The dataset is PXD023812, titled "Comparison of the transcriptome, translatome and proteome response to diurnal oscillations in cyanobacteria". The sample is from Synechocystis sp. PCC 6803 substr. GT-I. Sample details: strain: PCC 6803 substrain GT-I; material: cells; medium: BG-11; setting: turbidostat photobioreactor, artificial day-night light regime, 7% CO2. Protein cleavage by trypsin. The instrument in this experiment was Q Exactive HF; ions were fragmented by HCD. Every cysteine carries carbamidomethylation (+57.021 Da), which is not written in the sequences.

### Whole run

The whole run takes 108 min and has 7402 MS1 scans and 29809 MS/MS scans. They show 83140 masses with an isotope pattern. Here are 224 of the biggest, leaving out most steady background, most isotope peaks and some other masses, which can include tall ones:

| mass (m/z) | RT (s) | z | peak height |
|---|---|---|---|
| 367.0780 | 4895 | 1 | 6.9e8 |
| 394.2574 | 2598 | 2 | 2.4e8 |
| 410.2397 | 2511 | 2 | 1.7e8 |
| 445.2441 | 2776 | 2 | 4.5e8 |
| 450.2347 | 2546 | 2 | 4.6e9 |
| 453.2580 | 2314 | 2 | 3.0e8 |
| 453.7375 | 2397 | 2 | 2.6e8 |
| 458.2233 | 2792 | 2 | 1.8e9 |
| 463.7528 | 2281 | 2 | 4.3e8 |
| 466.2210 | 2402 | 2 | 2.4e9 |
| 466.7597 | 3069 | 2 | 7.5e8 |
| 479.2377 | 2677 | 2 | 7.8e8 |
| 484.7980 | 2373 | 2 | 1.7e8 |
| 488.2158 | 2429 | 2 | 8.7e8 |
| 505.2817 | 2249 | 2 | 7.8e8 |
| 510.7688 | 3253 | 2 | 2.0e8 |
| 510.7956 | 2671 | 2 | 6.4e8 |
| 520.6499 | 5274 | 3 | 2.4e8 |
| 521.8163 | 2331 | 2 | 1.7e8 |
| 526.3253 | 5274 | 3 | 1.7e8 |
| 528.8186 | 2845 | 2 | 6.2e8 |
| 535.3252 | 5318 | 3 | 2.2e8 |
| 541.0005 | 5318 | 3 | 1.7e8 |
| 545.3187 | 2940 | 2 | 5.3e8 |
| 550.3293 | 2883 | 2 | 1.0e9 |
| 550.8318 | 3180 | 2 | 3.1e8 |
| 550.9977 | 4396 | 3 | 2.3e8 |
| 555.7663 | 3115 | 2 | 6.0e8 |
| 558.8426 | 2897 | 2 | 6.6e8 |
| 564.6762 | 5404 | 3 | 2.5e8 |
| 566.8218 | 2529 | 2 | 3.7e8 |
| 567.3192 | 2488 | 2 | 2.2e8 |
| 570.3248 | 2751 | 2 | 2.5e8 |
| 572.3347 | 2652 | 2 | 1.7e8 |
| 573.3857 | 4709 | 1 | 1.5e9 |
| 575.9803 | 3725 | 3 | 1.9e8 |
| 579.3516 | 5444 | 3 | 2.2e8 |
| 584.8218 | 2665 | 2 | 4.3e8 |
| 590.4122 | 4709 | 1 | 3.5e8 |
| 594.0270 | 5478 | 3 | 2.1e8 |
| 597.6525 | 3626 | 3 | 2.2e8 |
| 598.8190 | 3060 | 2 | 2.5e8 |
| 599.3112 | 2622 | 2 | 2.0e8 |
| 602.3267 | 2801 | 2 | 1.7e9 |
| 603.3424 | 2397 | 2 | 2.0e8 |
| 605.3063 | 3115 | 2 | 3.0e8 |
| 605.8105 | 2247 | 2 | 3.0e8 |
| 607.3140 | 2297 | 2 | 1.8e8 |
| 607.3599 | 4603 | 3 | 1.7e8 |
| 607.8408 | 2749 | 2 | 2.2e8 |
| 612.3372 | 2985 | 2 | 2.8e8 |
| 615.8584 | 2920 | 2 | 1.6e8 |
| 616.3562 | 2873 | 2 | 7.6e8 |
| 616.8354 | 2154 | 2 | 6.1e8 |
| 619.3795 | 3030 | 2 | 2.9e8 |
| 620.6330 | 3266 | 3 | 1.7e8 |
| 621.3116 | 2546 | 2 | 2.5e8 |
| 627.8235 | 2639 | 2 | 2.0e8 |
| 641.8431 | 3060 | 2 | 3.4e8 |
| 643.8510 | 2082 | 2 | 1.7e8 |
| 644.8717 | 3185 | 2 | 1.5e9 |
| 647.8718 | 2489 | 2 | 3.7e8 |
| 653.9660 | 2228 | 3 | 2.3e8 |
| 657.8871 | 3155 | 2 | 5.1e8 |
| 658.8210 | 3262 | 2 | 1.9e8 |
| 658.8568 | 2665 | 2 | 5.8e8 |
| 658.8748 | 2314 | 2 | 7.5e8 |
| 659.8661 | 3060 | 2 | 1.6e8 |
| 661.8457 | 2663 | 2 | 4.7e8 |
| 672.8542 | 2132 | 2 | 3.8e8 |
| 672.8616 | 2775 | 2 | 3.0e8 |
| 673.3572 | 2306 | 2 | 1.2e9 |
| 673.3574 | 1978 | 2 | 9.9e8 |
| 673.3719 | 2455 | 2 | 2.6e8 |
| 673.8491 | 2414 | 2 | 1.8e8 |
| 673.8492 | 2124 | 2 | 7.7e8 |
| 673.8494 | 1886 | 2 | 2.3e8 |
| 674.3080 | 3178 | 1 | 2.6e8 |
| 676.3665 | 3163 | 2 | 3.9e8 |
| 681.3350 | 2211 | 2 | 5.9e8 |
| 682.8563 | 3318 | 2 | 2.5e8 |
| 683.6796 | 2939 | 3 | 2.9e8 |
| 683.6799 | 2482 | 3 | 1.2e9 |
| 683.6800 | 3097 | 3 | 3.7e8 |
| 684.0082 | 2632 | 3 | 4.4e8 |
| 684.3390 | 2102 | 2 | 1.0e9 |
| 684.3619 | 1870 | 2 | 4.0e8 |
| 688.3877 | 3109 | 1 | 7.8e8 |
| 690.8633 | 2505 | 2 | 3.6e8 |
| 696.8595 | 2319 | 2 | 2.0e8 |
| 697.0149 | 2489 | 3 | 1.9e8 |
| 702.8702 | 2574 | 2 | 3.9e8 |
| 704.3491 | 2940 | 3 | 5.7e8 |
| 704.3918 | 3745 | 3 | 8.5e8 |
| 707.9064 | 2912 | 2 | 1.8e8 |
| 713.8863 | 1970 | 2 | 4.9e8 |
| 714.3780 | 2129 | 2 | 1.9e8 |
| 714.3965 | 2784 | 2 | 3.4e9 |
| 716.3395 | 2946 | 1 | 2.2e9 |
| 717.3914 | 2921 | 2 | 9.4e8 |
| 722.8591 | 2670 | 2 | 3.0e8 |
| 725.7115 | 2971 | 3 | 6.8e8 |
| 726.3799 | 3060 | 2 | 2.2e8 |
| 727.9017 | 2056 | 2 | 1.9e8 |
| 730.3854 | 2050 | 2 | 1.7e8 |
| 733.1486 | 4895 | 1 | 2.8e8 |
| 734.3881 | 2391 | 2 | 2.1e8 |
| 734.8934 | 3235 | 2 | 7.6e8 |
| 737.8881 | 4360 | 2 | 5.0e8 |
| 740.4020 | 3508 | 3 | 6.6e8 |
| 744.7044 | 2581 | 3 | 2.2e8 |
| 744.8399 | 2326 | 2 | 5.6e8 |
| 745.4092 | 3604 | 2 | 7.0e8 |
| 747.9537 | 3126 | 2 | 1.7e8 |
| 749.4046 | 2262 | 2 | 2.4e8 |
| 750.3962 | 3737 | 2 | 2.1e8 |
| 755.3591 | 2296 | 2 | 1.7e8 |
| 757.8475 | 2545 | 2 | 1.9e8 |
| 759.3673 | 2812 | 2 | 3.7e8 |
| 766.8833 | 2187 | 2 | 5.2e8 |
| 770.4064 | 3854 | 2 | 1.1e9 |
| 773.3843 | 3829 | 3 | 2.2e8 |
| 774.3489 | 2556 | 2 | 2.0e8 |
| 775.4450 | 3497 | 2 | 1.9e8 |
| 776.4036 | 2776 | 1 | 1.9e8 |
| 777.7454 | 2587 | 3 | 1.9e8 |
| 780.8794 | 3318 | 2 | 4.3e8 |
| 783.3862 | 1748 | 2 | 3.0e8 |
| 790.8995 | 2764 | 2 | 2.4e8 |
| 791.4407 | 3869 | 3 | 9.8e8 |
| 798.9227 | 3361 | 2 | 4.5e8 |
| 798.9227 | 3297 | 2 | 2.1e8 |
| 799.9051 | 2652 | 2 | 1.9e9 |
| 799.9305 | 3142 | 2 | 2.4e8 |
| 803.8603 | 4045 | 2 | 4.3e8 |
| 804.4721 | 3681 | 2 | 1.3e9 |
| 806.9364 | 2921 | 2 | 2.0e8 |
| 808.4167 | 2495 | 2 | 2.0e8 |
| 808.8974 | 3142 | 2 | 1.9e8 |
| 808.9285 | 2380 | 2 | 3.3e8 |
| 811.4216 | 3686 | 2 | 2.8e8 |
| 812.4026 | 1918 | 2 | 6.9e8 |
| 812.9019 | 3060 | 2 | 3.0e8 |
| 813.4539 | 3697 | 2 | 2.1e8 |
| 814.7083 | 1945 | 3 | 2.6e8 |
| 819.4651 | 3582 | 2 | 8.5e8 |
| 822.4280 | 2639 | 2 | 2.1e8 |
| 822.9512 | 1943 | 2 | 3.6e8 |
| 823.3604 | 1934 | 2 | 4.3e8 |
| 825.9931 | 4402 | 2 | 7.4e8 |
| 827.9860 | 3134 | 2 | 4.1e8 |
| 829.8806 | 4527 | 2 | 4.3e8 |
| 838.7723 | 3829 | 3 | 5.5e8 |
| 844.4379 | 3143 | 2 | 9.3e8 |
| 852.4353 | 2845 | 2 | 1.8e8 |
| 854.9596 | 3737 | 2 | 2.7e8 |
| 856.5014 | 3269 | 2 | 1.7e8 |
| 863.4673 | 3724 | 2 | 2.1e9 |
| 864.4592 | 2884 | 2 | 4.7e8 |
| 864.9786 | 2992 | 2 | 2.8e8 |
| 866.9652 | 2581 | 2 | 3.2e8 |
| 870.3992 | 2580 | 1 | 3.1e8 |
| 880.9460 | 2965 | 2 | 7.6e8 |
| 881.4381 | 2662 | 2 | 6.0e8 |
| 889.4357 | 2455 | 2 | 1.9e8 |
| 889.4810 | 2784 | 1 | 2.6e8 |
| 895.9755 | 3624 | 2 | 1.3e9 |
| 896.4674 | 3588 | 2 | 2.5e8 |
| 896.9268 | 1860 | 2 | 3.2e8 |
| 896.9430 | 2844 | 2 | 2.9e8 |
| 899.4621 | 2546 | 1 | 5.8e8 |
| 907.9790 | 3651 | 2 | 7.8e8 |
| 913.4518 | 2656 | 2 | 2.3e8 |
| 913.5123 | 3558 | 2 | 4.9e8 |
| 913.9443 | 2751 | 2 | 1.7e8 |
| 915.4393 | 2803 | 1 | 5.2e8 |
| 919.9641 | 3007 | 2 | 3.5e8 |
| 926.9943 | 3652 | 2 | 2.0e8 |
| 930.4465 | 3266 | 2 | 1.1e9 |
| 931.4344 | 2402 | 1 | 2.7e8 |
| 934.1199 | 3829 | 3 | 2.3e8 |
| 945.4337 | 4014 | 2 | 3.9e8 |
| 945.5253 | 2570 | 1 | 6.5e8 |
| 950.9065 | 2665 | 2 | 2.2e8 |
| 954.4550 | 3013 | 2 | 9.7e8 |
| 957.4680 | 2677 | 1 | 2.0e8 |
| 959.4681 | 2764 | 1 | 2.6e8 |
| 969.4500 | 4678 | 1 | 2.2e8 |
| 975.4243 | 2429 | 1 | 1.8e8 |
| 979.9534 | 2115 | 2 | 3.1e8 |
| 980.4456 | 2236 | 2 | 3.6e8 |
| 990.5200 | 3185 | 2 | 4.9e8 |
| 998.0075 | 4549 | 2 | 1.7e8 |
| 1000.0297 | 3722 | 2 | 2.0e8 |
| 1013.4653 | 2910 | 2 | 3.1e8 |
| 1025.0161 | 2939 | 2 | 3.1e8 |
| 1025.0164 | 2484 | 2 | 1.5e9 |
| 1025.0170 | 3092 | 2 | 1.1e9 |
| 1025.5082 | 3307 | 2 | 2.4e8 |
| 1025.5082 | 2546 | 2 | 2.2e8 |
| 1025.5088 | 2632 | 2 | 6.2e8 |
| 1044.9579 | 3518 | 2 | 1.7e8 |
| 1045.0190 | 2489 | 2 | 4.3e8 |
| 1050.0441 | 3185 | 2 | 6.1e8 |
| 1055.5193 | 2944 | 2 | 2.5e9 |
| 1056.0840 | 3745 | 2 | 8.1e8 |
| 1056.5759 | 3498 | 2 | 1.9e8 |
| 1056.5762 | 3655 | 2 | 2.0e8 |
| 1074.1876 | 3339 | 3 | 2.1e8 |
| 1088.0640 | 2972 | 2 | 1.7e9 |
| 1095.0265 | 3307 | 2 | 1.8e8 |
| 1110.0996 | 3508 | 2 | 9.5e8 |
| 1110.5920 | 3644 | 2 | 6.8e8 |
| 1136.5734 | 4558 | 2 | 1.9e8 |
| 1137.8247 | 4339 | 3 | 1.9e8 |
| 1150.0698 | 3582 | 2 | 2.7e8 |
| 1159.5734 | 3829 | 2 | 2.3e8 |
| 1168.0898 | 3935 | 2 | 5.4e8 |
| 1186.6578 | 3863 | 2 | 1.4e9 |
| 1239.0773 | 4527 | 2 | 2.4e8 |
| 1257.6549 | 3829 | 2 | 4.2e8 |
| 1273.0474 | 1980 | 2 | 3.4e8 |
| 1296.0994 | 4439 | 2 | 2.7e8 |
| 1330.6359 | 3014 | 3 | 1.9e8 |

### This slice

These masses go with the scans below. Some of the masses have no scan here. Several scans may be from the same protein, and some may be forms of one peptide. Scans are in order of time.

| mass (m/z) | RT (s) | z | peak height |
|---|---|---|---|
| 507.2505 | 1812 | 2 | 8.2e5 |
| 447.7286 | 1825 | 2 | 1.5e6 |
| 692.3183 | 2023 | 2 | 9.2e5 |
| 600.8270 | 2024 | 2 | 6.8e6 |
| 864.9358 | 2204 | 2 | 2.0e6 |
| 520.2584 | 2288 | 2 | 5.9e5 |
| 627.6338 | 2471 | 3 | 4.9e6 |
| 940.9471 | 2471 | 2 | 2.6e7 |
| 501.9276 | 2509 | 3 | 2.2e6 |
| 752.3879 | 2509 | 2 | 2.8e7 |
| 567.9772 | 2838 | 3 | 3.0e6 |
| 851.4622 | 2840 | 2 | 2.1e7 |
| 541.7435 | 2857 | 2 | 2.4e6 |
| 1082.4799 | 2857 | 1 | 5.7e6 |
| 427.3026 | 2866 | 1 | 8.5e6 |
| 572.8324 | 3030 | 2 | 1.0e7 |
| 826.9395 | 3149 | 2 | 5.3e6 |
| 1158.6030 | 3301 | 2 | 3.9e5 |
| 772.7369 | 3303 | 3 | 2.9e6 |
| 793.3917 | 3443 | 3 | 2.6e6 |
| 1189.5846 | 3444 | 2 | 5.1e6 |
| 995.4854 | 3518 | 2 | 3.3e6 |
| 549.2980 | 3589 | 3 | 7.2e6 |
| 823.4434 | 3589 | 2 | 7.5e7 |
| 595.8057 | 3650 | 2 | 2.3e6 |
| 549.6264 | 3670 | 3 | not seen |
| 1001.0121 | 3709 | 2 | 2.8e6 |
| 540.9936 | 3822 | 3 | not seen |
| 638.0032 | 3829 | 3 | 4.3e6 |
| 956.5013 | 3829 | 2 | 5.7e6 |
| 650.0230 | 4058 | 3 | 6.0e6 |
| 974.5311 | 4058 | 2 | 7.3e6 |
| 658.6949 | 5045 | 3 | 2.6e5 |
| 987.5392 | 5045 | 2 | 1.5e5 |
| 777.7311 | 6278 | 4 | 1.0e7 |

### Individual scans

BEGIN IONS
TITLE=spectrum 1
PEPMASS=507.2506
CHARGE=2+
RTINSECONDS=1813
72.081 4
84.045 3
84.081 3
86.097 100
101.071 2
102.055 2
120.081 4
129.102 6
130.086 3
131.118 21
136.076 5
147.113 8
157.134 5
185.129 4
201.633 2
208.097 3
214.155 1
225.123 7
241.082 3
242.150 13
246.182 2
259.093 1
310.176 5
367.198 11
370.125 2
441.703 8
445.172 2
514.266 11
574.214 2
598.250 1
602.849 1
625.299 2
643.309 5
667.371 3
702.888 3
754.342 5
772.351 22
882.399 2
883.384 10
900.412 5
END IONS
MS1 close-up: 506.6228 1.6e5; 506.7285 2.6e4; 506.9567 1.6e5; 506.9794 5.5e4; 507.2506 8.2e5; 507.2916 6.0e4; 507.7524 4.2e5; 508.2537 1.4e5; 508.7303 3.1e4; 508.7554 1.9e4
Best hit: LQEEFGYK, 99%
From: Large ribosomal subunit protein uL5 (rplE, P73308)
Peak assignments:
147.113,y(1)
310.176,y(2)
367.198,y(3)
514.266,y(4)
643.309,y(5)
772.351,y(6)
900.412,y(7)
242.150,b(2)
129.102,y(1)-H2O
130.086,y(1)-NH3
625.299,y(5)-H2O
754.342,y(6)-H2O
882.399,y(7)-H2O
883.384,y(7)-NH3
441.703,y(7)-H2O++
225.123,b(2)-NH3
214.155,a(2)
241.082,EE-H2O internal
259.093,EE internal
84.045,immonium E-H2O
84.081,immonium K-NH3
86.097,immonium L/I
101.071,immonium Q
102.055,immonium E
120.081,immonium F
136.076,immonium Y

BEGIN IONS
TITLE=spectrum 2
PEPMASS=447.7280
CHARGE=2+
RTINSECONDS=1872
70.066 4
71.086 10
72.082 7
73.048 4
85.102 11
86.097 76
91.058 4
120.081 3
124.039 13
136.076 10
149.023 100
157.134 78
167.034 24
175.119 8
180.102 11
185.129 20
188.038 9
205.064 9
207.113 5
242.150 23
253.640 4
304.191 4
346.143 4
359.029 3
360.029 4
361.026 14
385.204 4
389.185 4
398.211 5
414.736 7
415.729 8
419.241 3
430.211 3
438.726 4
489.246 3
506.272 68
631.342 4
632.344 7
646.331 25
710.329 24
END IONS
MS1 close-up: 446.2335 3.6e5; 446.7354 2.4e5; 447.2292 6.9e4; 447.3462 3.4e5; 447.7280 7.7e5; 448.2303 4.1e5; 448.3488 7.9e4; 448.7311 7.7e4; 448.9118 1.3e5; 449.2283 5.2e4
Best hit: ALGM[+15.9949]PFRS, 90%
From: Large ribosomal subunit protein uL5 (rplE, P73308)
Peak assignments:
506.272,y(4)
253.640,y(4)++
710.329,y(6)
185.129,b(2)
242.150,b(3)
389.185,b(4)
489.246,y(4)-NH3
646.331,y(6)-CH4SO
157.134,a(2)
415.729,prec-CH4SO++
438.726,prec-H2O++
205.064,GM[+15.9949] internal
70.066,immonium P
86.097,immonium L/I
120.081,immonium F

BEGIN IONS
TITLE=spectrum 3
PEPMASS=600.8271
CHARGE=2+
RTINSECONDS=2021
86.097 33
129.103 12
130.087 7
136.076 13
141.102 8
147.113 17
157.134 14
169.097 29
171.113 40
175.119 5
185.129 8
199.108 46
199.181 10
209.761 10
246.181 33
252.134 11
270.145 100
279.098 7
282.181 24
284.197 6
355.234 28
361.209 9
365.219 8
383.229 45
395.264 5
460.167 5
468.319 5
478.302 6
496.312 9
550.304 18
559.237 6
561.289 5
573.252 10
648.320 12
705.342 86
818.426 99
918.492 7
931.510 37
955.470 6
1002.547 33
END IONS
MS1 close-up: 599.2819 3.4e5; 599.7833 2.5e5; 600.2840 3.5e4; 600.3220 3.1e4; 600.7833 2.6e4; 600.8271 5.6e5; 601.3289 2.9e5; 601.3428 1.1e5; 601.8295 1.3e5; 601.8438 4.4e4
Best hit: TPAIIGSAEDVK, 99%
From: Fructose-1,6-bisphosphatase class 1 (fbp, P74324)
Peak assignments:
147.113,y(1)
246.181,y(2)
361.209,y(3)
561.289,y(5)
648.320,y(6)
705.342,y(7)
818.426,y(8)
931.510,y(9)
1002.547,y(10)
550.304,y(11)++
199.108,b(2)
270.145,b(3)
383.229,b(4)
496.312,b(5)
955.470,b(10)
129.103,y(1)-H2O
130.087,y(1)-NH3
252.134,b(3)-H2O
365.219,b(4)-H2O
478.302,b(5)-H2O
171.113,a(2)
355.234,a(4)
468.319,a(5)
141.102,PA-CO internal
157.134,AI-CO internal
169.097,PA internal
185.129,AI internal
282.181,PAI internal
284.197,IIG internal
395.264,PAII internal
86.097,immonium L/I

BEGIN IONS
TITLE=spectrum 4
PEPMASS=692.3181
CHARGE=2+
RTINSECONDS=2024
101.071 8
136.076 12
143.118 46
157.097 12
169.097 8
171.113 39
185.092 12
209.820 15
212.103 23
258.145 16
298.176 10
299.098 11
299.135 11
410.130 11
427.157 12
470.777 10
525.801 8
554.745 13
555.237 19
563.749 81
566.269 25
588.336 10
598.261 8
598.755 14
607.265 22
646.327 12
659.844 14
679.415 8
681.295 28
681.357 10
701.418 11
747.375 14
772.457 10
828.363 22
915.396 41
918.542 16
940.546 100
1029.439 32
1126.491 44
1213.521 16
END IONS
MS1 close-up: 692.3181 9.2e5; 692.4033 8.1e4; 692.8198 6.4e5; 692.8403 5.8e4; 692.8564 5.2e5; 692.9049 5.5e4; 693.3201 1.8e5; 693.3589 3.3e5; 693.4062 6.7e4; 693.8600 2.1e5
Best hit: GISPNSFDGRGNY, 99%
From: Large ribosomal subunit protein uL5 (rplE, P73308)
Peak assignments:
566.269,y(5)
681.295,y(6)
828.363,y(7)
915.396,y(8)
1029.439,y(9)
1126.491,y(10)
563.749,y(10)++
1213.521,y(11)
607.265,y(11)++
171.113,b(2)
258.145,b(3)
554.745,y(10)-H2O++
555.237,y(10)-NH3++
598.261,y(11)-H2O++
598.755,y(11)-NH3++
143.118,a(2)
157.097,SP-CO internal
185.092,SP internal
212.103,PN internal
298.176,ISP internal
299.135,SPN internal
136.076,immonium Y

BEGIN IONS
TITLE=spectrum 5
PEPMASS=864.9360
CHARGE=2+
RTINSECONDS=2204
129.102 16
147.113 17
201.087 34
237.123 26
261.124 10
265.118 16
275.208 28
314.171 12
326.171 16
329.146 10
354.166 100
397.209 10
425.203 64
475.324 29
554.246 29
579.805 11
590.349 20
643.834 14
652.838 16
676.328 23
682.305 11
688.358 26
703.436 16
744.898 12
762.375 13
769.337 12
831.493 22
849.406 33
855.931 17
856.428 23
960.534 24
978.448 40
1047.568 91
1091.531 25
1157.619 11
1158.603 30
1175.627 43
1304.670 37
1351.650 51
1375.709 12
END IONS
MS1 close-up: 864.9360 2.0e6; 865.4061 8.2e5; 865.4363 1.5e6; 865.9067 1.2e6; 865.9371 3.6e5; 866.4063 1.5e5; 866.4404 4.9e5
Best hit: [-17.0265]-QELAEQSEQLDSIKK, 99%
From: Protein GrpE (grpE, Q59978)
Peak assignments:
147.113,y(1)
275.208,y(2)
475.324,y(4)
590.349,y(5)
703.436,y(6)
831.493,y(7)
960.534,y(8)
1047.568,y(9)
1175.627,y(10)
1304.670,y(11)
652.838,y(11)++
1375.709,y(12)
688.358,y(12)++
744.898,y(13)++
354.166,b(3)
425.203,b(4)
554.246,b(5)
682.305,b(6)
769.337,b(7)
129.102,y(1)-H2O
1157.619,y(10)-H2O
1158.603,y(10)-NH3
579.805,y(10)-NH3++
643.834,y(11)-H2O++
326.171,a(3)
397.209,a(4)
855.931,prec-H2O++
856.428,prec-NH3++
201.087,AE internal
314.171,ELA internal
329.146,AEQ internal
Probably mixed in: TYNPYLESGDSGALSR (2+, m/z 865.41): b(2) 265.118, y(8) 762.375, y(9) 849.406, y(10) 978.448, y(11) 1091.531, y(13) 1351.650

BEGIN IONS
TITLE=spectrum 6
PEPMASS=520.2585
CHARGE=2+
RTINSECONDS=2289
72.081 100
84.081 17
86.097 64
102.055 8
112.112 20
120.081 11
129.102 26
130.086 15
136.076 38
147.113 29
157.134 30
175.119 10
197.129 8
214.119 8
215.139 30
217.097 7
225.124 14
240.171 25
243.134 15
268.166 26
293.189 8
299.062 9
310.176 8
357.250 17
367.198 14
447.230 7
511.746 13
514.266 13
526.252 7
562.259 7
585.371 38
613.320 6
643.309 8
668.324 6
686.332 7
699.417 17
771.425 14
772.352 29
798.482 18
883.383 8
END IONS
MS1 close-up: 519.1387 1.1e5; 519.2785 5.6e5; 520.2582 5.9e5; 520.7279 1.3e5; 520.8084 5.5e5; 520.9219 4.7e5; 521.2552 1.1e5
Compared with scan 1, this peptide measures about 26.02 Da heavier. Shared peaks include that scan's y(1), y(2), y(3), y(4), y(5) and y(6). Moved by the same mass: that scan's b(2) to 268.166.
Best hit: [+26.0157]-LQEEFGYK, 90%
From: Large ribosomal subunit protein uL5 (rplE, P73308)
Peak assignments:
147.113,y(1)
310.176,y(2)
367.198,y(3)
514.266,y(4)
643.309,y(5)
772.352,y(6)
268.166,b(2)
526.252,b(4)
129.102,y(1)-H2O
130.086,y(1)-NH3
883.383,y(7)-NH3
112.112,a(1)
240.171,a(2)
511.746,prec-NH3++
84.081,immonium K-NH3
86.097,immonium L/I
102.055,immonium E
120.081,immonium F
136.076,immonium Y

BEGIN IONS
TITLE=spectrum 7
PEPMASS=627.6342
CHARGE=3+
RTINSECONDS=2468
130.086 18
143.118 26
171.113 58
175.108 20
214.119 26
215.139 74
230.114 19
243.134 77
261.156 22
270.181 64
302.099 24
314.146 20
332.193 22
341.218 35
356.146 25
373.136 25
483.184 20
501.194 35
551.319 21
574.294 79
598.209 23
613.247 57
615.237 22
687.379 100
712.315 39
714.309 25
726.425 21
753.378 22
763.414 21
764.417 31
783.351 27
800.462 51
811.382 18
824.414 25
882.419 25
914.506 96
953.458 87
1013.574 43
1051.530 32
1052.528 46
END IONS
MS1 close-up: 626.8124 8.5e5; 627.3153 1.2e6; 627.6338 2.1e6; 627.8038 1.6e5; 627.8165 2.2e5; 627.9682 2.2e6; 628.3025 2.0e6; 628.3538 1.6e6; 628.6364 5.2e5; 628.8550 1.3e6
Best hit: VAVAPEEGAEVVN[+0.9840]GEAGANP, 85%
From: Protein GrpE (grpE, Q59978)
Peak assignments:
230.114,y(2)
171.113,b(2)
270.181,b(3)
341.218,b(4)
753.378,b(8)
824.414,b(9)
953.458,b(10)
1052.528,b(11)
143.118,a(2)
302.099,N[+0.9840]GE internal
314.146,AGAN internal
356.146,PEE internal
373.136,N[+0.9840]GEA internal
613.247,PEEGAE internal

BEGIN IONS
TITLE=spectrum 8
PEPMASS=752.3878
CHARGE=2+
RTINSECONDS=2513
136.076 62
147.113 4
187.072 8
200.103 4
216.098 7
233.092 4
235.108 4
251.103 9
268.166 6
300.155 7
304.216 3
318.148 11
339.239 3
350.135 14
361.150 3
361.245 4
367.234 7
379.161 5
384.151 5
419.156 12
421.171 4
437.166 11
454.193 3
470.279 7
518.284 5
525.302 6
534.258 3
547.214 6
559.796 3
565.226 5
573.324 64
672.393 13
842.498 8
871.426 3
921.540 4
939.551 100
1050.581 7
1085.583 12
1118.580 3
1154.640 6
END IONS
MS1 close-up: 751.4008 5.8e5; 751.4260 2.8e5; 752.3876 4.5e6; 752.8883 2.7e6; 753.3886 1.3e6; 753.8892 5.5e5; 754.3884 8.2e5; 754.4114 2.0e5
Best hit: ADYSQPGLVPDTLK, 99%
From: Slr1852 protein (slr1852, P73603)
Peak assignments:
147.113,y(1)
361.245,y(3)
573.324,y(5)
672.393,y(6)
842.498,y(8)
939.551,y(9)
470.279,y(9)++
1154.640,y(11)
187.072,b(2)
350.135,b(3)
437.166,b(4)
565.226,b(5)
921.540,y(9)-H2O
1050.581,y(10)-NH3
525.302,y(10)-H2O++
419.156,b(4)-H2O
547.214,b(5)-H2O
216.098,SQ internal
233.092,YS-H2O internal
251.103,YS internal
268.166,PGL internal
361.150,YSQ-H2O internal
367.234,PGLV internal
379.161,YSQ internal
136.076,immonium Y

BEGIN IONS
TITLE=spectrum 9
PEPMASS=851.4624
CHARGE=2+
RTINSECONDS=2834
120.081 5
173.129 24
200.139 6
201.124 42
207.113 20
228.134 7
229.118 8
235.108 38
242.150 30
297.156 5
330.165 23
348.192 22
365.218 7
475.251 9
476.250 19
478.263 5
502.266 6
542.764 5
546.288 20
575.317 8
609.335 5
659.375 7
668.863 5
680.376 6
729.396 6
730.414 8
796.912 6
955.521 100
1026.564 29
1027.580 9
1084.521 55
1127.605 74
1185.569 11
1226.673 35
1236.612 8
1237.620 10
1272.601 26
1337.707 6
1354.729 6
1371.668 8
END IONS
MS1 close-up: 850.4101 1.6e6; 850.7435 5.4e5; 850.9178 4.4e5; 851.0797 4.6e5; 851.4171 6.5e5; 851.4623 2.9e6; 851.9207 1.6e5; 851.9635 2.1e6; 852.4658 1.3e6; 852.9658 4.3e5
Best hit: SFLQVTAPQAIAQAEK, 99%
From: Glutamyl-tRNA(Gln) amidotransferase subunit A (gatA, P73558)
Peak assignments:
475.251,y(4)
546.288,y(5)
659.375,y(6)
730.414,y(7)
955.521,y(9)
478.263,y(9)++
1026.564,y(10)
1127.605,y(11)
1226.673,y(12)
1354.729,y(13)
235.108,b(2)
348.192,b(3)
476.250,b(4)
575.317,b(5)
330.165,y(3)-NH3
668.863,y(13)-H2O++
729.396,b(7)-H2O
207.113,a(2)
173.129,VT-CO internal
200.139,QV-CO internal
201.124,VT internal
228.134,QV internal
242.150,LQ internal
297.156,APQ internal
609.335,PQAIAQ internal
120.081,immonium F

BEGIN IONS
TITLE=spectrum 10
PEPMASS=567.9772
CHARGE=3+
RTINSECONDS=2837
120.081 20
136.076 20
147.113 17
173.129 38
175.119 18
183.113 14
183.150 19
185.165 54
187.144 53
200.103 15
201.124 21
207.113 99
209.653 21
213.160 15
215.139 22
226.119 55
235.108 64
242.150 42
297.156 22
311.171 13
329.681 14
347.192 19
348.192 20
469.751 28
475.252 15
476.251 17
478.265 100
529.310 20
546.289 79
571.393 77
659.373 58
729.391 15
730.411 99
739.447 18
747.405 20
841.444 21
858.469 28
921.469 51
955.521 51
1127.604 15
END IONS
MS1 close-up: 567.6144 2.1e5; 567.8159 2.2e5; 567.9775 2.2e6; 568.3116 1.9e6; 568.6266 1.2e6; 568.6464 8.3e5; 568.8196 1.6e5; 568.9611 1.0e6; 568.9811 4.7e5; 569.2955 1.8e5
Same neutral mass as scan 9, at another charge and at about the same time. Recurring here: that scan's b(4), y(4), y(5), y(6), y(7), y(9), y(9)++ and y(11).
Best hit: SFLQVTAPQAIAQAEK, 99%
From: Glutamyl-tRNA(Gln) amidotransferase subunit A (gatA, P73558)
Peak assignments:
147.113,y(1)
347.192,y(3)
475.252,y(4)
546.289,y(5)
659.373,y(6)
730.411,y(7)
858.469,y(8)
955.521,y(9)
478.265,y(9)++
1127.604,y(11)
235.108,b(2)
348.192,b(3)
476.251,b(4)
747.405,b(7)
841.444,y(8)-NH3
469.751,y(9)-NH3++
729.391,b(7)-H2O
207.113,a(2)
173.129,VT-CO internal
183.113,VT-H2O internal
200.103,QA internal
201.124,VT internal
226.119,PQ internal
242.150,LQ internal
297.156,APQ internal
120.081,immonium F

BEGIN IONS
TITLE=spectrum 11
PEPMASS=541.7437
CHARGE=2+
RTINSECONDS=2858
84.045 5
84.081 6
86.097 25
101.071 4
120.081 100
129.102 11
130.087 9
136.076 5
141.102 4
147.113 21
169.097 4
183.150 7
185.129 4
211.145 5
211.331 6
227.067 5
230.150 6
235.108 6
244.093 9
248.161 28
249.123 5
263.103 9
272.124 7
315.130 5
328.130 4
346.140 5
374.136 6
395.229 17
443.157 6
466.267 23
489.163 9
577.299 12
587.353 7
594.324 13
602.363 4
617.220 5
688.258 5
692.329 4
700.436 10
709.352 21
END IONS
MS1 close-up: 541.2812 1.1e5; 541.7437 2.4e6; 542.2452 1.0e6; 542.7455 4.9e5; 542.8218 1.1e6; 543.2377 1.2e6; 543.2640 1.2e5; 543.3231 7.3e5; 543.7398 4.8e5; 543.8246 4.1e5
Best hit: [-17.0265]-QDFDQAFTK, 99%
From: Glutamyl-tRNA(Gln) amidotransferase subunit A (gatA, P73558)
Peak assignments:
147.113,y(1)
248.161,y(2)
395.229,y(3)
466.267,y(4)
594.324,y(5)
709.352,y(6)
227.067,b(2)
374.136,b(3)
489.163,b(4)
617.220,b(5)
688.258,b(6)
129.102,y(1)-H2O
130.087,y(1)-NH3
230.150,y(2)-H2O
577.299,y(5)-NH3
692.329,y(6)-NH3
84.045,a(1)
346.140,a(3)
235.108,DF-CO internal
244.093,DQ internal
249.123,FT internal
263.103,DF internal
315.130,DQA internal
84.081,immonium K-NH3
101.071,immonium Q
120.081,immonium F

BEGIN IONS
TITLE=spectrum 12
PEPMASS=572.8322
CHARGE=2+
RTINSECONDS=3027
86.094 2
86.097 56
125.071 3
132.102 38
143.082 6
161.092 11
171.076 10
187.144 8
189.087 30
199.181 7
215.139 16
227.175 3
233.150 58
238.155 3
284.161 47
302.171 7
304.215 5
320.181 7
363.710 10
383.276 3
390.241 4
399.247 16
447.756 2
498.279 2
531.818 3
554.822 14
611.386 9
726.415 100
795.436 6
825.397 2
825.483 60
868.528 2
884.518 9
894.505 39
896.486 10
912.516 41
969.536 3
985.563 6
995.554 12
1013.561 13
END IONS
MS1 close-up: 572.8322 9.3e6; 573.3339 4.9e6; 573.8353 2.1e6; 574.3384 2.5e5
Best hit: LLRLDDVSTL, 99%
From: Slr0038 protein (slr0038, Q55457)
Peak assignments:
132.102,y(1)
233.150,y(2)
320.181,y(3)
227.175,b(2)
383.276,b(3)
611.386,b(5)
726.415,b(6)
363.710,b(6)++
825.483,b(7)
912.516,b(8)
1013.561,b(9)
215.139,y(2)-H2O
302.171,y(3)-H2O
894.505,b(8)-H2O
447.756,b(8)-H2O++
995.554,b(9)-H2O
498.279,b(9)-H2O++
199.181,a(2)
884.518,a(8)
985.563,a(9)
161.092,ST-CO internal
171.076,ST-H2O internal
189.087,ST internal
86.097,immonium L/I

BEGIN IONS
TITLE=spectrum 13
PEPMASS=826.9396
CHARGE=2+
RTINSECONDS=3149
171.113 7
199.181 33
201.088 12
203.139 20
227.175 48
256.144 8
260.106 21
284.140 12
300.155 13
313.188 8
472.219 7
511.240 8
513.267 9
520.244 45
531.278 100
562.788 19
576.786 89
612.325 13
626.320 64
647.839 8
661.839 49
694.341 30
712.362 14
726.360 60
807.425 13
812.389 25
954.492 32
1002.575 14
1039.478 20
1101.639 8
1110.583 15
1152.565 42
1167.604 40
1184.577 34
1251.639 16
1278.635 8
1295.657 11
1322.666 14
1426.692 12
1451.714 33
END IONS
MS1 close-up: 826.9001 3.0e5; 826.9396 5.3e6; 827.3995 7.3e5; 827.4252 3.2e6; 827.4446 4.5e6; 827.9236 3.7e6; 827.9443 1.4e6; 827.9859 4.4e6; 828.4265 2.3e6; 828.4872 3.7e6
Best hit: ILMQGGVFLYPGTEK, 99%
From: Fructose-1,6-bisphosphatase class 1 (fbp, P74324)
Peak assignments:
531.278,y(5)
694.341,y(6)
807.425,y(7)
954.492,y(8)
1110.583,y(10)
1167.604,y(11)
1295.657,y(12)
1426.692,y(13)
227.175,b(2)
513.267,y(5)-H2O
1278.635,y(12)-NH3
199.181,a(2)

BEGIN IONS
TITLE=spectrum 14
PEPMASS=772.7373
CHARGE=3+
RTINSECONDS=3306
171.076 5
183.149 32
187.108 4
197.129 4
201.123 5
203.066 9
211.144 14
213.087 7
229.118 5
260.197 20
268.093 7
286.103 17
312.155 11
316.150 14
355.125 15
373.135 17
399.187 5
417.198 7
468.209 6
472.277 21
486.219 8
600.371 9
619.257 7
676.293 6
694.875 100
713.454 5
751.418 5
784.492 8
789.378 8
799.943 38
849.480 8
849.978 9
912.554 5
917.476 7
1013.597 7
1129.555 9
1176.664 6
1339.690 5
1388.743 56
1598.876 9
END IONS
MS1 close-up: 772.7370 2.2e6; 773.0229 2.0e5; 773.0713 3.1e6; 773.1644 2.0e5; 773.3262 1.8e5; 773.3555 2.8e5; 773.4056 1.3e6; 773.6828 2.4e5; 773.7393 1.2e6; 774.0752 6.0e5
Best hit: DSTSLDVPIPDYTQALKPDLK, 99%
From: Glutamyl-tRNA(Gln) amidotransferase subunit A (gatA, P73558)
Peak assignments:
260.197,y(2)
472.277,y(4)
600.371,y(5)
713.454,y(6)
784.492,y(7)
912.554,y(8)
1013.597,y(9)
1176.664,y(10)
1388.743,y(12)
694.875,y(12)++
751.418,y(13)++
1598.876,y(14)
799.943,y(14)++
849.480,y(15)++
203.066,b(2)
619.257,b(6)
286.103,b(3)-H2O
373.135,b(4)-H2O
486.219,b(5)-H2O
183.149,PI-CO internal
197.129,VP internal
201.123,SL internal
211.144,PI internal
213.087,PD internal
229.118,LD internal
312.155,DVP internal
316.150,SLD internal
417.198,TSLD internal
676.293,PDYTQA internal
849.978,y(15)++ 13C

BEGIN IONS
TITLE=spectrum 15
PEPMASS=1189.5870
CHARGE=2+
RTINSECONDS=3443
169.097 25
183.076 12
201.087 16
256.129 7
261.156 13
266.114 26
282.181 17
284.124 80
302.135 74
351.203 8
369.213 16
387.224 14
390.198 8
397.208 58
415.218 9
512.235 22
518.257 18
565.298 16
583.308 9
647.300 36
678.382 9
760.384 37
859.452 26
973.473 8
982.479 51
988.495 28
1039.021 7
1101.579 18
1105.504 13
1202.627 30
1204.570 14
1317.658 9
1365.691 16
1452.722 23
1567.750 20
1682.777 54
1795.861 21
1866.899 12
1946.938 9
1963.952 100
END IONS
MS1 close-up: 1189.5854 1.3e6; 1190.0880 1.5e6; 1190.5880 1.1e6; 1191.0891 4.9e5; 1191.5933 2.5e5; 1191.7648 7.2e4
Best hit: EATLPAIDDSYTLEVIEQENK, 99%
From: Slr1852 protein (slr1852, P73603)
Peak assignments:
261.156,y(2)
390.198,y(3)
518.257,y(4)
647.300,y(5)
760.384,y(6)
859.452,y(7)
988.495,y(8)
1101.579,y(9)
1202.627,y(10)
1365.691,y(11)
1452.722,y(12)
1567.750,y(13)
1682.777,y(14)
1795.861,y(15)
1866.899,y(16)
1963.952,y(17)
982.479,y(17)++
1039.021,y(18)++
201.087,b(2)
302.135,b(3)
415.218,b(4)
583.308,b(6)
1946.938,y(17)-NH3
973.473,y(17)-H2O++
183.076,b(2)-H2O
284.124,b(3)-H2O
397.208,b(4)-H2O
565.298,b(6)-H2O
678.382,b(7)-H2O
387.224,a(4)
169.097,PA internal
282.181,LPA internal
512.235,PAIDD internal

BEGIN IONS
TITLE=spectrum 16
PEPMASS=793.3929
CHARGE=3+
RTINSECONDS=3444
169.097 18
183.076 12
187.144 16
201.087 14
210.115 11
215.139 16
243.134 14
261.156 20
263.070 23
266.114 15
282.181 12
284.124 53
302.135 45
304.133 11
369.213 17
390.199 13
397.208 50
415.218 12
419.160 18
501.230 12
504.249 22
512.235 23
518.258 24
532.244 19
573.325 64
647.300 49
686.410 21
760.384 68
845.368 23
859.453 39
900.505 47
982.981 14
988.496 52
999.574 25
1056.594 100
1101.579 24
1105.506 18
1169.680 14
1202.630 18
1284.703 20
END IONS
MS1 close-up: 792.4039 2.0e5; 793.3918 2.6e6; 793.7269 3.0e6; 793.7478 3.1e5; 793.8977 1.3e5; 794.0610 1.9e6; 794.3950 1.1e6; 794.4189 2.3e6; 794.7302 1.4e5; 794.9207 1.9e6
The same neutral mass as scan 15, in a different charge state and at about the same time. The peaks in common include that scan's y(3), y(4), y(5), y(6), y(7), y(8), y(9) and y(10).
Best hit: EATLPAIDDSYTLEVIEQENK, 99%
From: Slr1852 protein (slr1852, P73603)
Peak assignments:
261.156,y(2)
390.199,y(3)
518.258,y(4)
647.300,y(5)
760.384,y(6)
859.453,y(7)
988.496,y(8)
1101.579,y(9)
1202.630,y(10)
201.087,b(2)
302.135,b(3)
415.218,b(4)
501.230,y(4)-NH3
183.076,b(2)-H2O
284.124,b(3)-H2O
397.208,b(4)-H2O
169.097,PA internal
187.144,TL-CO internal
215.139,TL internal
243.134,LE internal
282.181,LPA internal
512.235,PAIDD internal

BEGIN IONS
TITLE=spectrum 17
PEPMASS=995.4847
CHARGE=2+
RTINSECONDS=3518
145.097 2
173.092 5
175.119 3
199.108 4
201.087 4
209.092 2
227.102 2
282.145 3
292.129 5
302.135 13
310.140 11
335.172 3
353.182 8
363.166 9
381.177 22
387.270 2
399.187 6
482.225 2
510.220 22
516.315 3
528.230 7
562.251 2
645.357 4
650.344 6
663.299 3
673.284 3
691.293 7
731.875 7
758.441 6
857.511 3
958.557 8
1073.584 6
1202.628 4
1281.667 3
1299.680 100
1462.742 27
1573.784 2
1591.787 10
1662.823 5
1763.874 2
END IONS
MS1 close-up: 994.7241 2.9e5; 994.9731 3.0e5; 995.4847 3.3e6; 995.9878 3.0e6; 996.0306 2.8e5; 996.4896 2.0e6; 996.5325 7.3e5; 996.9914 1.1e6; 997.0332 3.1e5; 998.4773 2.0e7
Best hit: EPTAEYPEDTVIEELVR, 99%
From: Protein GrpE (grpE, Q59978)
Peak assignments:
175.119,y(1)
387.270,y(3)
516.315,y(4)
645.357,y(5)
758.441,y(6)
857.511,y(7)
958.557,y(8)
1073.584,y(9)
1202.628,y(10)
1299.680,y(11)
650.344,y(11)++
1462.742,y(12)
731.875,y(12)++
1591.787,y(13)
1662.823,y(14)
1763.874,y(15)
227.102,b(2)
399.187,b(4)
528.230,b(5)
691.293,b(6)
1281.667,y(11)-H2O
1573.784,y(13)-H2O
209.092,b(2)-H2O
310.140,b(3)-H2O
381.177,b(4)-H2O
510.220,b(5)-H2O
673.284,b(6)-H2O
199.108,a(2)
663.299,a(6)
145.097,TA-CO internal
173.092,TA internal
201.087,AE internal
302.135,TAE internal
562.251,PTAEY internal

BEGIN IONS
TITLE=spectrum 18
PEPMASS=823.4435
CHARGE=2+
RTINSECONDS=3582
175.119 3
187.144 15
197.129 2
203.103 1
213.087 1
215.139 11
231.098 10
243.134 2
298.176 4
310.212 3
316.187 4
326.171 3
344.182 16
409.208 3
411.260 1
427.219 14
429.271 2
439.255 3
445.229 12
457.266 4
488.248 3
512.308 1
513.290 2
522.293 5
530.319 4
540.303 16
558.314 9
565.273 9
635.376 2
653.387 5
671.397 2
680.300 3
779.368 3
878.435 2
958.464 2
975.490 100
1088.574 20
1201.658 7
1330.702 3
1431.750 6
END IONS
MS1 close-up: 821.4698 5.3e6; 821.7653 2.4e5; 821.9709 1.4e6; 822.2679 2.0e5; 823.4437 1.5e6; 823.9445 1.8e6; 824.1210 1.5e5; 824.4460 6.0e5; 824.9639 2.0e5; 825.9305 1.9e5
Best hit: TITELLPVVDNFER, 99%
From: Protein GrpE (grpE, Q59978)
Peak assignments:
175.119,y(1)
565.273,y(4)
680.300,y(5)
779.368,y(6)
878.435,y(7)
975.490,y(8)
488.248,y(8)++
1088.574,y(9)
1201.658,y(10)
1330.702,y(11)
1431.750,y(12)
215.139,b(2)
316.187,b(3)
445.229,b(4)
558.314,b(5)
671.397,b(6)
958.464,y(8)-NH3
197.129,b(2)-H2O
298.176,b(3)-H2O
427.219,b(4)-H2O
540.303,b(5)-H2O
653.387,b(6)-H2O
187.144,a(2)
530.319,a(5)
203.103,TE-CO internal
213.087,TE-H2O internal
231.098,TE internal
243.134,EL internal
310.212,LPV internal
326.171,ITE-H2O internal
344.182,ITE internal
457.266,ITEL internal

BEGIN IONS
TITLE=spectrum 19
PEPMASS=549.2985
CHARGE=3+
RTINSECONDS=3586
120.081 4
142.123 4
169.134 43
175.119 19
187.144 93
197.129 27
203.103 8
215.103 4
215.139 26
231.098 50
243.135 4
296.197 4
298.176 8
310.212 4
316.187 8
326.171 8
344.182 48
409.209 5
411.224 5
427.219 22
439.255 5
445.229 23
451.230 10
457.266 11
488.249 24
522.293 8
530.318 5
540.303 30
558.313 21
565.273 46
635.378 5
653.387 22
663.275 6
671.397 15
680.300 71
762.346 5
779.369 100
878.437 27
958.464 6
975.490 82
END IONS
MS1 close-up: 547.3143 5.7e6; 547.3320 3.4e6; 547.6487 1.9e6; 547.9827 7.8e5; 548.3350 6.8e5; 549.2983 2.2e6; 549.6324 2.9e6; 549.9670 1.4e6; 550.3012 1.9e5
Same neutral mass as scan 18, at another charge and at about the same time. Shared peaks include that scan's b(6), y(1), y(4), y(5), y(6), y(7), y(8) and y(8)++.
Best hit: TITELLPVVDNFER, 99%
From: Protein GrpE (grpE, Q59978)
Peak assignments:
175.119,y(1)
451.230,y(3)
565.273,y(4)
680.300,y(5)
779.369,y(6)
878.437,y(7)
975.490,y(8)
488.249,y(8)++
215.139,b(2)
316.187,b(3)
445.229,b(4)
558.313,b(5)
671.397,b(6)
663.275,y(5)-NH3
762.346,y(6)-NH3
958.464,y(8)-NH3
197.129,b(2)-H2O
298.176,b(3)-H2O
427.219,b(4)-H2O
540.303,b(5)-H2O
653.387,b(6)-H2O
187.144,a(2)
530.318,a(5)
203.103,TE-CO internal
215.103,VD internal
231.098,TE internal
243.135,EL internal
296.197,PVV internal
310.212,LPV internal
326.171,ITE-H2O internal
344.182,ITE internal
411.224,PVVD internal
457.266,ITEL internal
120.081,immonium F

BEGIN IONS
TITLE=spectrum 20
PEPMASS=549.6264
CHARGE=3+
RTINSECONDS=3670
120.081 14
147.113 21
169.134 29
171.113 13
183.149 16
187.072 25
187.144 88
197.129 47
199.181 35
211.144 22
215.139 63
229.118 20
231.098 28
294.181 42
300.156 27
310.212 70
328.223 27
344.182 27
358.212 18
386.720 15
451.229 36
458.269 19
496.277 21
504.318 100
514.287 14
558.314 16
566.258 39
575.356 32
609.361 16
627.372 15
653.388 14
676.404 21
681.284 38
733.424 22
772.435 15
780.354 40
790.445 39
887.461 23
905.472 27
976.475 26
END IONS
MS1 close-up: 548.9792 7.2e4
Against scan 19, the neutral mass is about 0.98 Da heavier. Recurring here: scan 19's b(2), b(5) and y(3). Moved by the same mass: that scan's y(4) to 566.258, y(5) to 681.284, y(6) to 780.354, y(8) to 976.475.
Best hit: TITELLPVVDN[+0.9840]FER, 99%
From: Protein GrpE (grpE, Q59978)
Peak assignments:
451.229,y(3)
566.258,y(4)
681.284,y(5)
780.354,y(6)
976.475,y(8)
215.139,b(2)
558.314,b(5)
197.129,b(2)-H2O
653.388,b(6)-H2O
187.144,a(2)
310.212,LPV internal
344.182,ITE internal
120.081,immonium F

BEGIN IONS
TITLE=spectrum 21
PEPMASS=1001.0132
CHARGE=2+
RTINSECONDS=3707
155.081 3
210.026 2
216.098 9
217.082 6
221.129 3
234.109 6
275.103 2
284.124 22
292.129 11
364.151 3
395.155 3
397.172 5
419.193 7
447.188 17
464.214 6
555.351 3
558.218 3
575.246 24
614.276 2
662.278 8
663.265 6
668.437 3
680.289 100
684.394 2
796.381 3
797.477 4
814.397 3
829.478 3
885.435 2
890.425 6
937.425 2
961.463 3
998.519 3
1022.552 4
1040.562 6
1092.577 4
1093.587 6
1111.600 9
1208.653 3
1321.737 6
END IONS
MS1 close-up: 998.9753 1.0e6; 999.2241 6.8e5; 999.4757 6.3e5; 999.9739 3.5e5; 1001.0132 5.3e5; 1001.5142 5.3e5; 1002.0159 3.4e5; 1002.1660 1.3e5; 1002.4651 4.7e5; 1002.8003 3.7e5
Best hit: LLASLGLEGGEAPIPGEYQS, 90%
From: Biotin synthase (bioB, P73538)
Peak assignments:
234.109,y(2)
397.172,y(3)
680.289,y(6)
890.425,y(8)
961.463,y(9)
555.351,b(6)
668.437,b(7)
797.477,b(8)
1040.562,b(11)
1111.600,b(12)
1208.653,b(13)
1321.737,b(14)
216.098,y(2)-H2O
217.082,y(2)-NH3
662.278,y(6)-H2O
663.265,y(6)-NH3
1022.552,b(11)-H2O
1093.587,b(12)-H2O
155.081,PG internal
284.124,PGE internal
292.129,YQ internal
447.188,PGEY internal
575.246,PGEYQ internal

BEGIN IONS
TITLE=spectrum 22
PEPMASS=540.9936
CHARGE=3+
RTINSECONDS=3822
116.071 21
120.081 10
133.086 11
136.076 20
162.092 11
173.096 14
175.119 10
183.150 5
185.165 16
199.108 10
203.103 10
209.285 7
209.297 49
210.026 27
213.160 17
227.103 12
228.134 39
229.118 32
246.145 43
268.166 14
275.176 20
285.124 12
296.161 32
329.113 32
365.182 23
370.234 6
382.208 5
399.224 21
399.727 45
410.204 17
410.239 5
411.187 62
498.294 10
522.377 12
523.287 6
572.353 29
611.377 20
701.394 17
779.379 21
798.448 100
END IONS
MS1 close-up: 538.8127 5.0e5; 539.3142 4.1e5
Best hit: VLLGLDIVPEGLQVR, 90%
From: Circadian clock protein KaiB3 (kaiB3, Q55819)
Peak assignments:
175.119,y(1)
572.353,y(5)
701.394,y(6)
798.448,y(7)
399.727,y(7)++
213.160,b(2)
611.377,b(6)
185.165,a(2)
399.224,LGLD internal

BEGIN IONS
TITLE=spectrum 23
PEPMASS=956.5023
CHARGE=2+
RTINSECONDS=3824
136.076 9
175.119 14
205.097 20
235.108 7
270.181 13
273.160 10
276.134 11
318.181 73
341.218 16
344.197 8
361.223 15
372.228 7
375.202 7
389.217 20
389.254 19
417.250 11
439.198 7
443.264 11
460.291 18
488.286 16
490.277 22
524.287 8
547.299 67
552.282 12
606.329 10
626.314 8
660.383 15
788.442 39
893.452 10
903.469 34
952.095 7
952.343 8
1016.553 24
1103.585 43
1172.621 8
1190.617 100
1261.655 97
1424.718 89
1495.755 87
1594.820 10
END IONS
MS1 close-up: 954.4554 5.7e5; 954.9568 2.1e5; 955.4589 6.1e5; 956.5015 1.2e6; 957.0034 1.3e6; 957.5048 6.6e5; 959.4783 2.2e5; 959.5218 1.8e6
Best hit: FGLVAYASSLDQIGPFAR, 99%
From: Glutamyl-tRNA(Gln) amidotransferase subunit A (gatA, P73558)
Peak assignments:
175.119,y(1)
490.277,y(4)
547.299,y(5)
660.383,y(6)
788.442,y(7)
903.469,y(8)
1016.553,y(9)
1103.585,y(10)
1190.617,y(11)
1261.655,y(12)
1424.718,y(13)
1495.755,y(14)
1594.820,y(15)
205.097,b(2)
318.181,b(3)
417.250,b(4)
488.286,b(5)
389.254,a(4)
460.291,a(5)
235.108,AY internal
270.181,GLV internal
341.218,GLVA internal
136.076,immonium Y

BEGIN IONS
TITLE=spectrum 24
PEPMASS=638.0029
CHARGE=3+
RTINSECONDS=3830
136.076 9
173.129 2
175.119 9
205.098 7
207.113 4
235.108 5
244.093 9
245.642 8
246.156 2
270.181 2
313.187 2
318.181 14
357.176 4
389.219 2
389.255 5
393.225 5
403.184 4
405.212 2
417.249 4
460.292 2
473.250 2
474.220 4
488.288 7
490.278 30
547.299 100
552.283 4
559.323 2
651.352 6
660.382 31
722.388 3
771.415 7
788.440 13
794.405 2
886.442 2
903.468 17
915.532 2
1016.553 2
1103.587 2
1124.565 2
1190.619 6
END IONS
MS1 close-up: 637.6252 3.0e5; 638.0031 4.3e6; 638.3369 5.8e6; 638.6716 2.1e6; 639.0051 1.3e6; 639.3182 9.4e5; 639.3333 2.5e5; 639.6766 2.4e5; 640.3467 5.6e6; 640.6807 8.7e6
Same neutral mass as scan 23, in a different charge state and at about the same time. The peaks in common include that scan's y(4), y(5), y(6), y(7), y(8), y(9), y(10) and y(11).
Best hit: FGLVAYASSLDQIGPFAR, 99%
From: Glutamyl-tRNA(Gln) amidotransferase subunit A (gatA, P73558)
Peak assignments:
175.119,y(1)
246.156,y(2)
393.225,y(3)
490.278,y(4)
245.642,y(4)++
547.299,y(5)
660.382,y(6)
788.440,y(7)
903.468,y(8)
1016.553,y(9)
1103.587,y(10)
1190.619,y(11)
205.098,b(2)
318.181,b(3)
417.249,b(4)
488.288,b(5)
651.352,b(6)
722.388,b(7)
1124.565,b(11)
473.250,y(4)-NH3
771.415,y(7)-NH3
886.442,y(8)-NH3
389.255,a(4)
460.292,a(5)
207.113,AY-CO internal
235.108,AY internal
244.093,DQ internal
270.181,GLV internal
357.176,LDQ internal
403.184,SSLD internal
405.212,VAYA internal
136.076,immonium Y

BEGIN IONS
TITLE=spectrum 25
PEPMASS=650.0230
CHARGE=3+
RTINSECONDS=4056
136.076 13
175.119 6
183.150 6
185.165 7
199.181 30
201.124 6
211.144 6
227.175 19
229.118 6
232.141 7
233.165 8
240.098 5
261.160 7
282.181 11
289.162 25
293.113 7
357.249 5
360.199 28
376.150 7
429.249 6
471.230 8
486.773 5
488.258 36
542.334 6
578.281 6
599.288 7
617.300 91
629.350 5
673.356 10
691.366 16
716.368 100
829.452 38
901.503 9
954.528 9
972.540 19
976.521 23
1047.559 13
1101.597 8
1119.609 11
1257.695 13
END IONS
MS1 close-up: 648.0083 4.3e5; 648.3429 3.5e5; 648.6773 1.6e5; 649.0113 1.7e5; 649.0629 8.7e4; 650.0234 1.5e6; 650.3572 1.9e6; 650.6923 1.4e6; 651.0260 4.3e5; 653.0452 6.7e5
Best hit: LLYETAPLAFLVEQAGGR, 99%
From: Fructose-1,6-bisphosphatase class 1 (fbp, P74324)
Peak assignments:
175.119,y(1)
232.141,y(2)
289.162,y(3)
360.199,y(4)
488.258,y(5)
617.300,y(6)
716.368,y(7)
829.452,y(8)
976.521,y(9)
1047.559,y(10)
1257.695,y(12)
629.350,y(12)++
227.175,b(2)
691.366,b(6)
901.503,b(8)
972.540,b(9)
1119.609,b(10)
471.230,y(5)-NH3
599.288,y(6)-H2O
673.356,b(6)-H2O
954.528,b(9)-H2O
1101.597,b(10)-H2O
199.181,a(2)
183.150,PL-CO internal
201.124,VE-CO internal
211.144,PL internal
229.118,VE internal
233.165,FL-CO internal
261.160,FL internal
282.181,APL internal
293.113,YE internal
429.249,PLAF internal
542.334,PLAFL internal
136.076,immonium Y

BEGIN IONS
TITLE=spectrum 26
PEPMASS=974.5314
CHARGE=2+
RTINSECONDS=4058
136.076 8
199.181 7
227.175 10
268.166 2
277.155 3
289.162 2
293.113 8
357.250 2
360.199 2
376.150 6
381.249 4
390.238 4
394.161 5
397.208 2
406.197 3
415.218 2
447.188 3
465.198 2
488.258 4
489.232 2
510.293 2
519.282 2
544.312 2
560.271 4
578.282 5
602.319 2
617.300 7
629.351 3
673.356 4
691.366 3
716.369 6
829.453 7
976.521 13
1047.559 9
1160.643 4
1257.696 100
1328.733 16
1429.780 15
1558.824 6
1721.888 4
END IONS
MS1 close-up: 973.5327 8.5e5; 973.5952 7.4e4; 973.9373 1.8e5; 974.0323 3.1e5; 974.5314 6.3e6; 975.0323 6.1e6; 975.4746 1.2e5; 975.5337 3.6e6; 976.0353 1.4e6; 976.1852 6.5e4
Same neutral mass as scan 25, in a different charge state and at about the same time. Shared peaks include that scan's y(5), y(6), y(7), y(8), y(9), y(10), y(12) and y(12)++.
Best hit: LLYETAPLAFLVEQAGGR, 99%
From: Fructose-1,6-bisphosphatase class 1 (fbp, P74324)
Peak assignments:
289.162,y(3)
360.199,y(4)
488.258,y(5)
617.300,y(6)
716.369,y(7)
829.453,y(8)
976.521,y(9)
1047.559,y(10)
1160.643,y(11)
1257.696,y(12)
629.351,y(12)++
1328.733,y(13)
1429.780,y(14)
1558.824,y(15)
1721.888,y(16)
227.175,b(2)
390.238,b(3)
519.282,b(4)
691.366,b(6)
602.319,b(5)-H2O
673.356,b(6)-H2O
199.181,a(2)
277.155,LY internal
293.113,YE internal
376.150,YET-H2O internal
394.161,YET internal
406.197,LYE internal
465.198,YETA internal
136.076,immonium Y

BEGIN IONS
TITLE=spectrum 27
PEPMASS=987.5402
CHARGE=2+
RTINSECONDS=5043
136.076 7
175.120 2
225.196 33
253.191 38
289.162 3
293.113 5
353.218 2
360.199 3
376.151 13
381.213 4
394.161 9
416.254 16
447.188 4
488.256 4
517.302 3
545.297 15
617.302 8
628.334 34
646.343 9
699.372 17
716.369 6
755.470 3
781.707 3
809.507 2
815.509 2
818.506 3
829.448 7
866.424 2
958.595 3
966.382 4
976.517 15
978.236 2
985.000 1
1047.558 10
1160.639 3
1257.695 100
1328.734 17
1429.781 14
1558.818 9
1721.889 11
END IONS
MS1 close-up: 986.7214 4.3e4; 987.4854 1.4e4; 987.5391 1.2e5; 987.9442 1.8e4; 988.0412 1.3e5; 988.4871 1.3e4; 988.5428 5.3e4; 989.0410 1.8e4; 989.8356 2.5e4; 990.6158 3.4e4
Compared with scan 26, this peptide measures about 26.02 Da heavier. Shared peaks include scan 26's y(9), y(10), y(11), y(12), y(13), y(14), y(15) and y(16). Moved by the same mass: that scan's b(2) to 253.191, b(3) to 416.254, b(4) to 545.297.
Best hit: [+26.0157]-LLYETAPLAFLVEQAGGR, 85%
From: Fructose-1,6-bisphosphatase class 1 (fbp, P74324)
Peak assignments:
175.120,y(1)
289.162,y(3)
360.199,y(4)
488.256,y(5)
617.302,y(6)
716.369,y(7)
829.448,y(8)
976.517,y(9)
1047.558,y(10)
1160.639,y(11)
1257.695,y(12)
1328.734,y(13)
1429.781,y(14)
1558.818,y(15)
1721.889,y(16)
253.191,b(2)
416.254,b(3)
545.297,b(4)
646.343,b(5)
628.334,b(5)-H2O
699.372,b(6)-H2O
225.196,a(2)
517.302,a(4)
293.113,YE internal
353.218,APLA internal
376.151,YET-H2O internal
394.161,YET internal
136.076,immonium Y

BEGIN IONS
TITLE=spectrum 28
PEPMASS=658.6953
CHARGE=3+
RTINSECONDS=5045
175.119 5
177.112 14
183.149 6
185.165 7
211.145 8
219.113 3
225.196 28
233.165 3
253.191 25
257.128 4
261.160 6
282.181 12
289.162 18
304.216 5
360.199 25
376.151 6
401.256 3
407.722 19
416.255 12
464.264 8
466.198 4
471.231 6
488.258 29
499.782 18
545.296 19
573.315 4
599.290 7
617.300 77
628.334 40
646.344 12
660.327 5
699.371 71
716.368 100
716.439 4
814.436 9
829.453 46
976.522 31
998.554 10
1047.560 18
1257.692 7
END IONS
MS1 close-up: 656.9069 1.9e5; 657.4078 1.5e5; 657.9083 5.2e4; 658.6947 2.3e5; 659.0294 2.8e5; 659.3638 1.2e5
Same neutral mass as scan 27, in a different charge state and at about the same time. The peaks in common include scan 27's y(4), y(5), y(6), y(7), y(8), y(9), y(10) and y(12).
Best hit: [+26.0157]-LLYETAPLAFLVEQAGGR, 85%
From: Fructose-1,6-bisphosphatase class 1 (fbp, P74324)
Peak assignments:
175.119,y(1)
289.162,y(3)
360.199,y(4)
488.258,y(5)
617.300,y(6)
716.368,y(7)
829.453,y(8)
976.522,y(9)
1047.560,y(10)
1257.692,y(12)
253.191,b(2)
416.255,b(3)
545.296,b(4)
646.344,b(5)
814.436,b(7)
998.554,b(9)
471.231,y(5)-NH3
599.290,y(6)-H2O
628.334,b(5)-H2O
699.371,b(6)-H2O
225.196,a(2)
183.149,PL-CO internal
211.145,PL internal
219.113,AF internal
233.165,FL-CO internal
261.160,FL internal
282.181,APL internal

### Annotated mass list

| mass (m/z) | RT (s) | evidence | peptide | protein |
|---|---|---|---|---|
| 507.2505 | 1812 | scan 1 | LQEEFGYK | rplE |
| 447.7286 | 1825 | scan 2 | ALGM[+15.9949]PFRS | rplE |
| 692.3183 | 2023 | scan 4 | GISPNSFDGRGNY | rplE |
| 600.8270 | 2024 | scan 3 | TPAIIGSAEDVK | fbp |
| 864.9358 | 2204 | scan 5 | [-17.0265]-QELAEQSEQLDSIKK | grpE |
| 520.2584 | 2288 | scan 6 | [+26.0157]-LQEEFGYK | rplE |
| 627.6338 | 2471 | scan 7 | VAVAPEEGAEVVN[+0.9840]GEAGANP | grpE |
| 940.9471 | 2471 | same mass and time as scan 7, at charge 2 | VAVAPEEGAEVVN[+0.9840]GEAGANP | grpE |
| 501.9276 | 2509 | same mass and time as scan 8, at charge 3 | ADYSQPGLVPDTLK | Slr1852 protein (P73603) |
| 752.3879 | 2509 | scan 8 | ADYSQPGLVPDTLK | Slr1852 protein (P73603) |
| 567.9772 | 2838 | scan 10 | SFLQVTAPQAIAQAEK | gatA |
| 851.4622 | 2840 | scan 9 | SFLQVTAPQAIAQAEK | gatA |
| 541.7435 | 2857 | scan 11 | [-17.0265]-QDFDQAFTK | gatA |
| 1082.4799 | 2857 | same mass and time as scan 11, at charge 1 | [-17.0265]-QDFDQAFTK | gatA |
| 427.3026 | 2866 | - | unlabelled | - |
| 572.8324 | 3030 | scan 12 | LLRLDDVSTL | Slr0038 protein (Q55457) |
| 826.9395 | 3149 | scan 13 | ILMQGGVFLYPGTEK | fbp |
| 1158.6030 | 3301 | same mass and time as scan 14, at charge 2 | DSTSLDVPIPDYTQALKPDLK | gatA |
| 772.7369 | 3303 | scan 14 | DSTSLDVPIPDYTQALKPDLK | gatA |
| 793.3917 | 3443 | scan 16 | EATLPAIDDSYTLEVIEQENK | Slr1852 protein (P73603) |
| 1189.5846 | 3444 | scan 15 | EATLPAIDDSYTLEVIEQENK | Slr1852 protein (P73603) |
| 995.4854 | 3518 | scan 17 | EPTAEYPEDTVIEELVR | grpE |
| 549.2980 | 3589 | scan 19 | TITELLPVVDNFER | grpE |
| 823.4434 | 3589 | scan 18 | TITELLPVVDNFER | grpE |
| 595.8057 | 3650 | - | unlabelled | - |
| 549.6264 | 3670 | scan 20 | TITELLPVVDN[+0.9840]FER | grpE |
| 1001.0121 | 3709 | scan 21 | LLASLGLEGGEAPIPGEYQS | bioB |
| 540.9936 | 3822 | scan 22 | VLLGLDIVPEGLQVR | kaiB3 |
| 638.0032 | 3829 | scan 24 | FGLVAYASSLDQIGPFAR | gatA |
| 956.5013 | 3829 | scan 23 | FGLVAYASSLDQIGPFAR | gatA |
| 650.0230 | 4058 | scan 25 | LLYETAPLAFLVEQAGGR | fbp |
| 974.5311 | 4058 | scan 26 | LLYETAPLAFLVEQAGGR | fbp |
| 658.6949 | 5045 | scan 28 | [+26.0157]-LLYETAPLAFLVEQAGGR | fbp |
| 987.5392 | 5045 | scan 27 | [+26.0157]-LLYETAPLAFLVEQAGGR | fbp |
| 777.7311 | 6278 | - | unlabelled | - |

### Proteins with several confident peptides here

- Scans 1, 2, 4 and 6: 3 peptides of Large ribosomal subunit protein uL5 (rplE, P73308). These scans cover residues 17-24, 117-129 and 173-180 of its 180 residues.
- Scans 3, 13, 25, 26, 27 and 28: 3 peptides of Fructose-1,6-bisphosphatase class 1 (fbp, P74324). These scans cover residues 262-276, 284-301 and 321-332 of its 347 residues.
- Scans 5, 7, 17, 18, 19 and 20: 4 peptides of Protein GrpE (grpE, Q59978). These scans cover residues 84-98, 129-142, 198-214 and 230-249 of its 249 residues.
- Scans 8, 15 and 16: 2 peptides of Slr1852 protein (slr1852, P73603). These scans cover residues 13-26 and 41-61 of its 188 residues.
- Scans 9, 10, 11, 14, 23 and 24: 4 peptides of Glutamyl-tRNA(Gln) amidotransferase subunit A (gatA, P73558). These scans cover residues 38-53, 197-214, 233-253 and 382-390 of its 483 residues.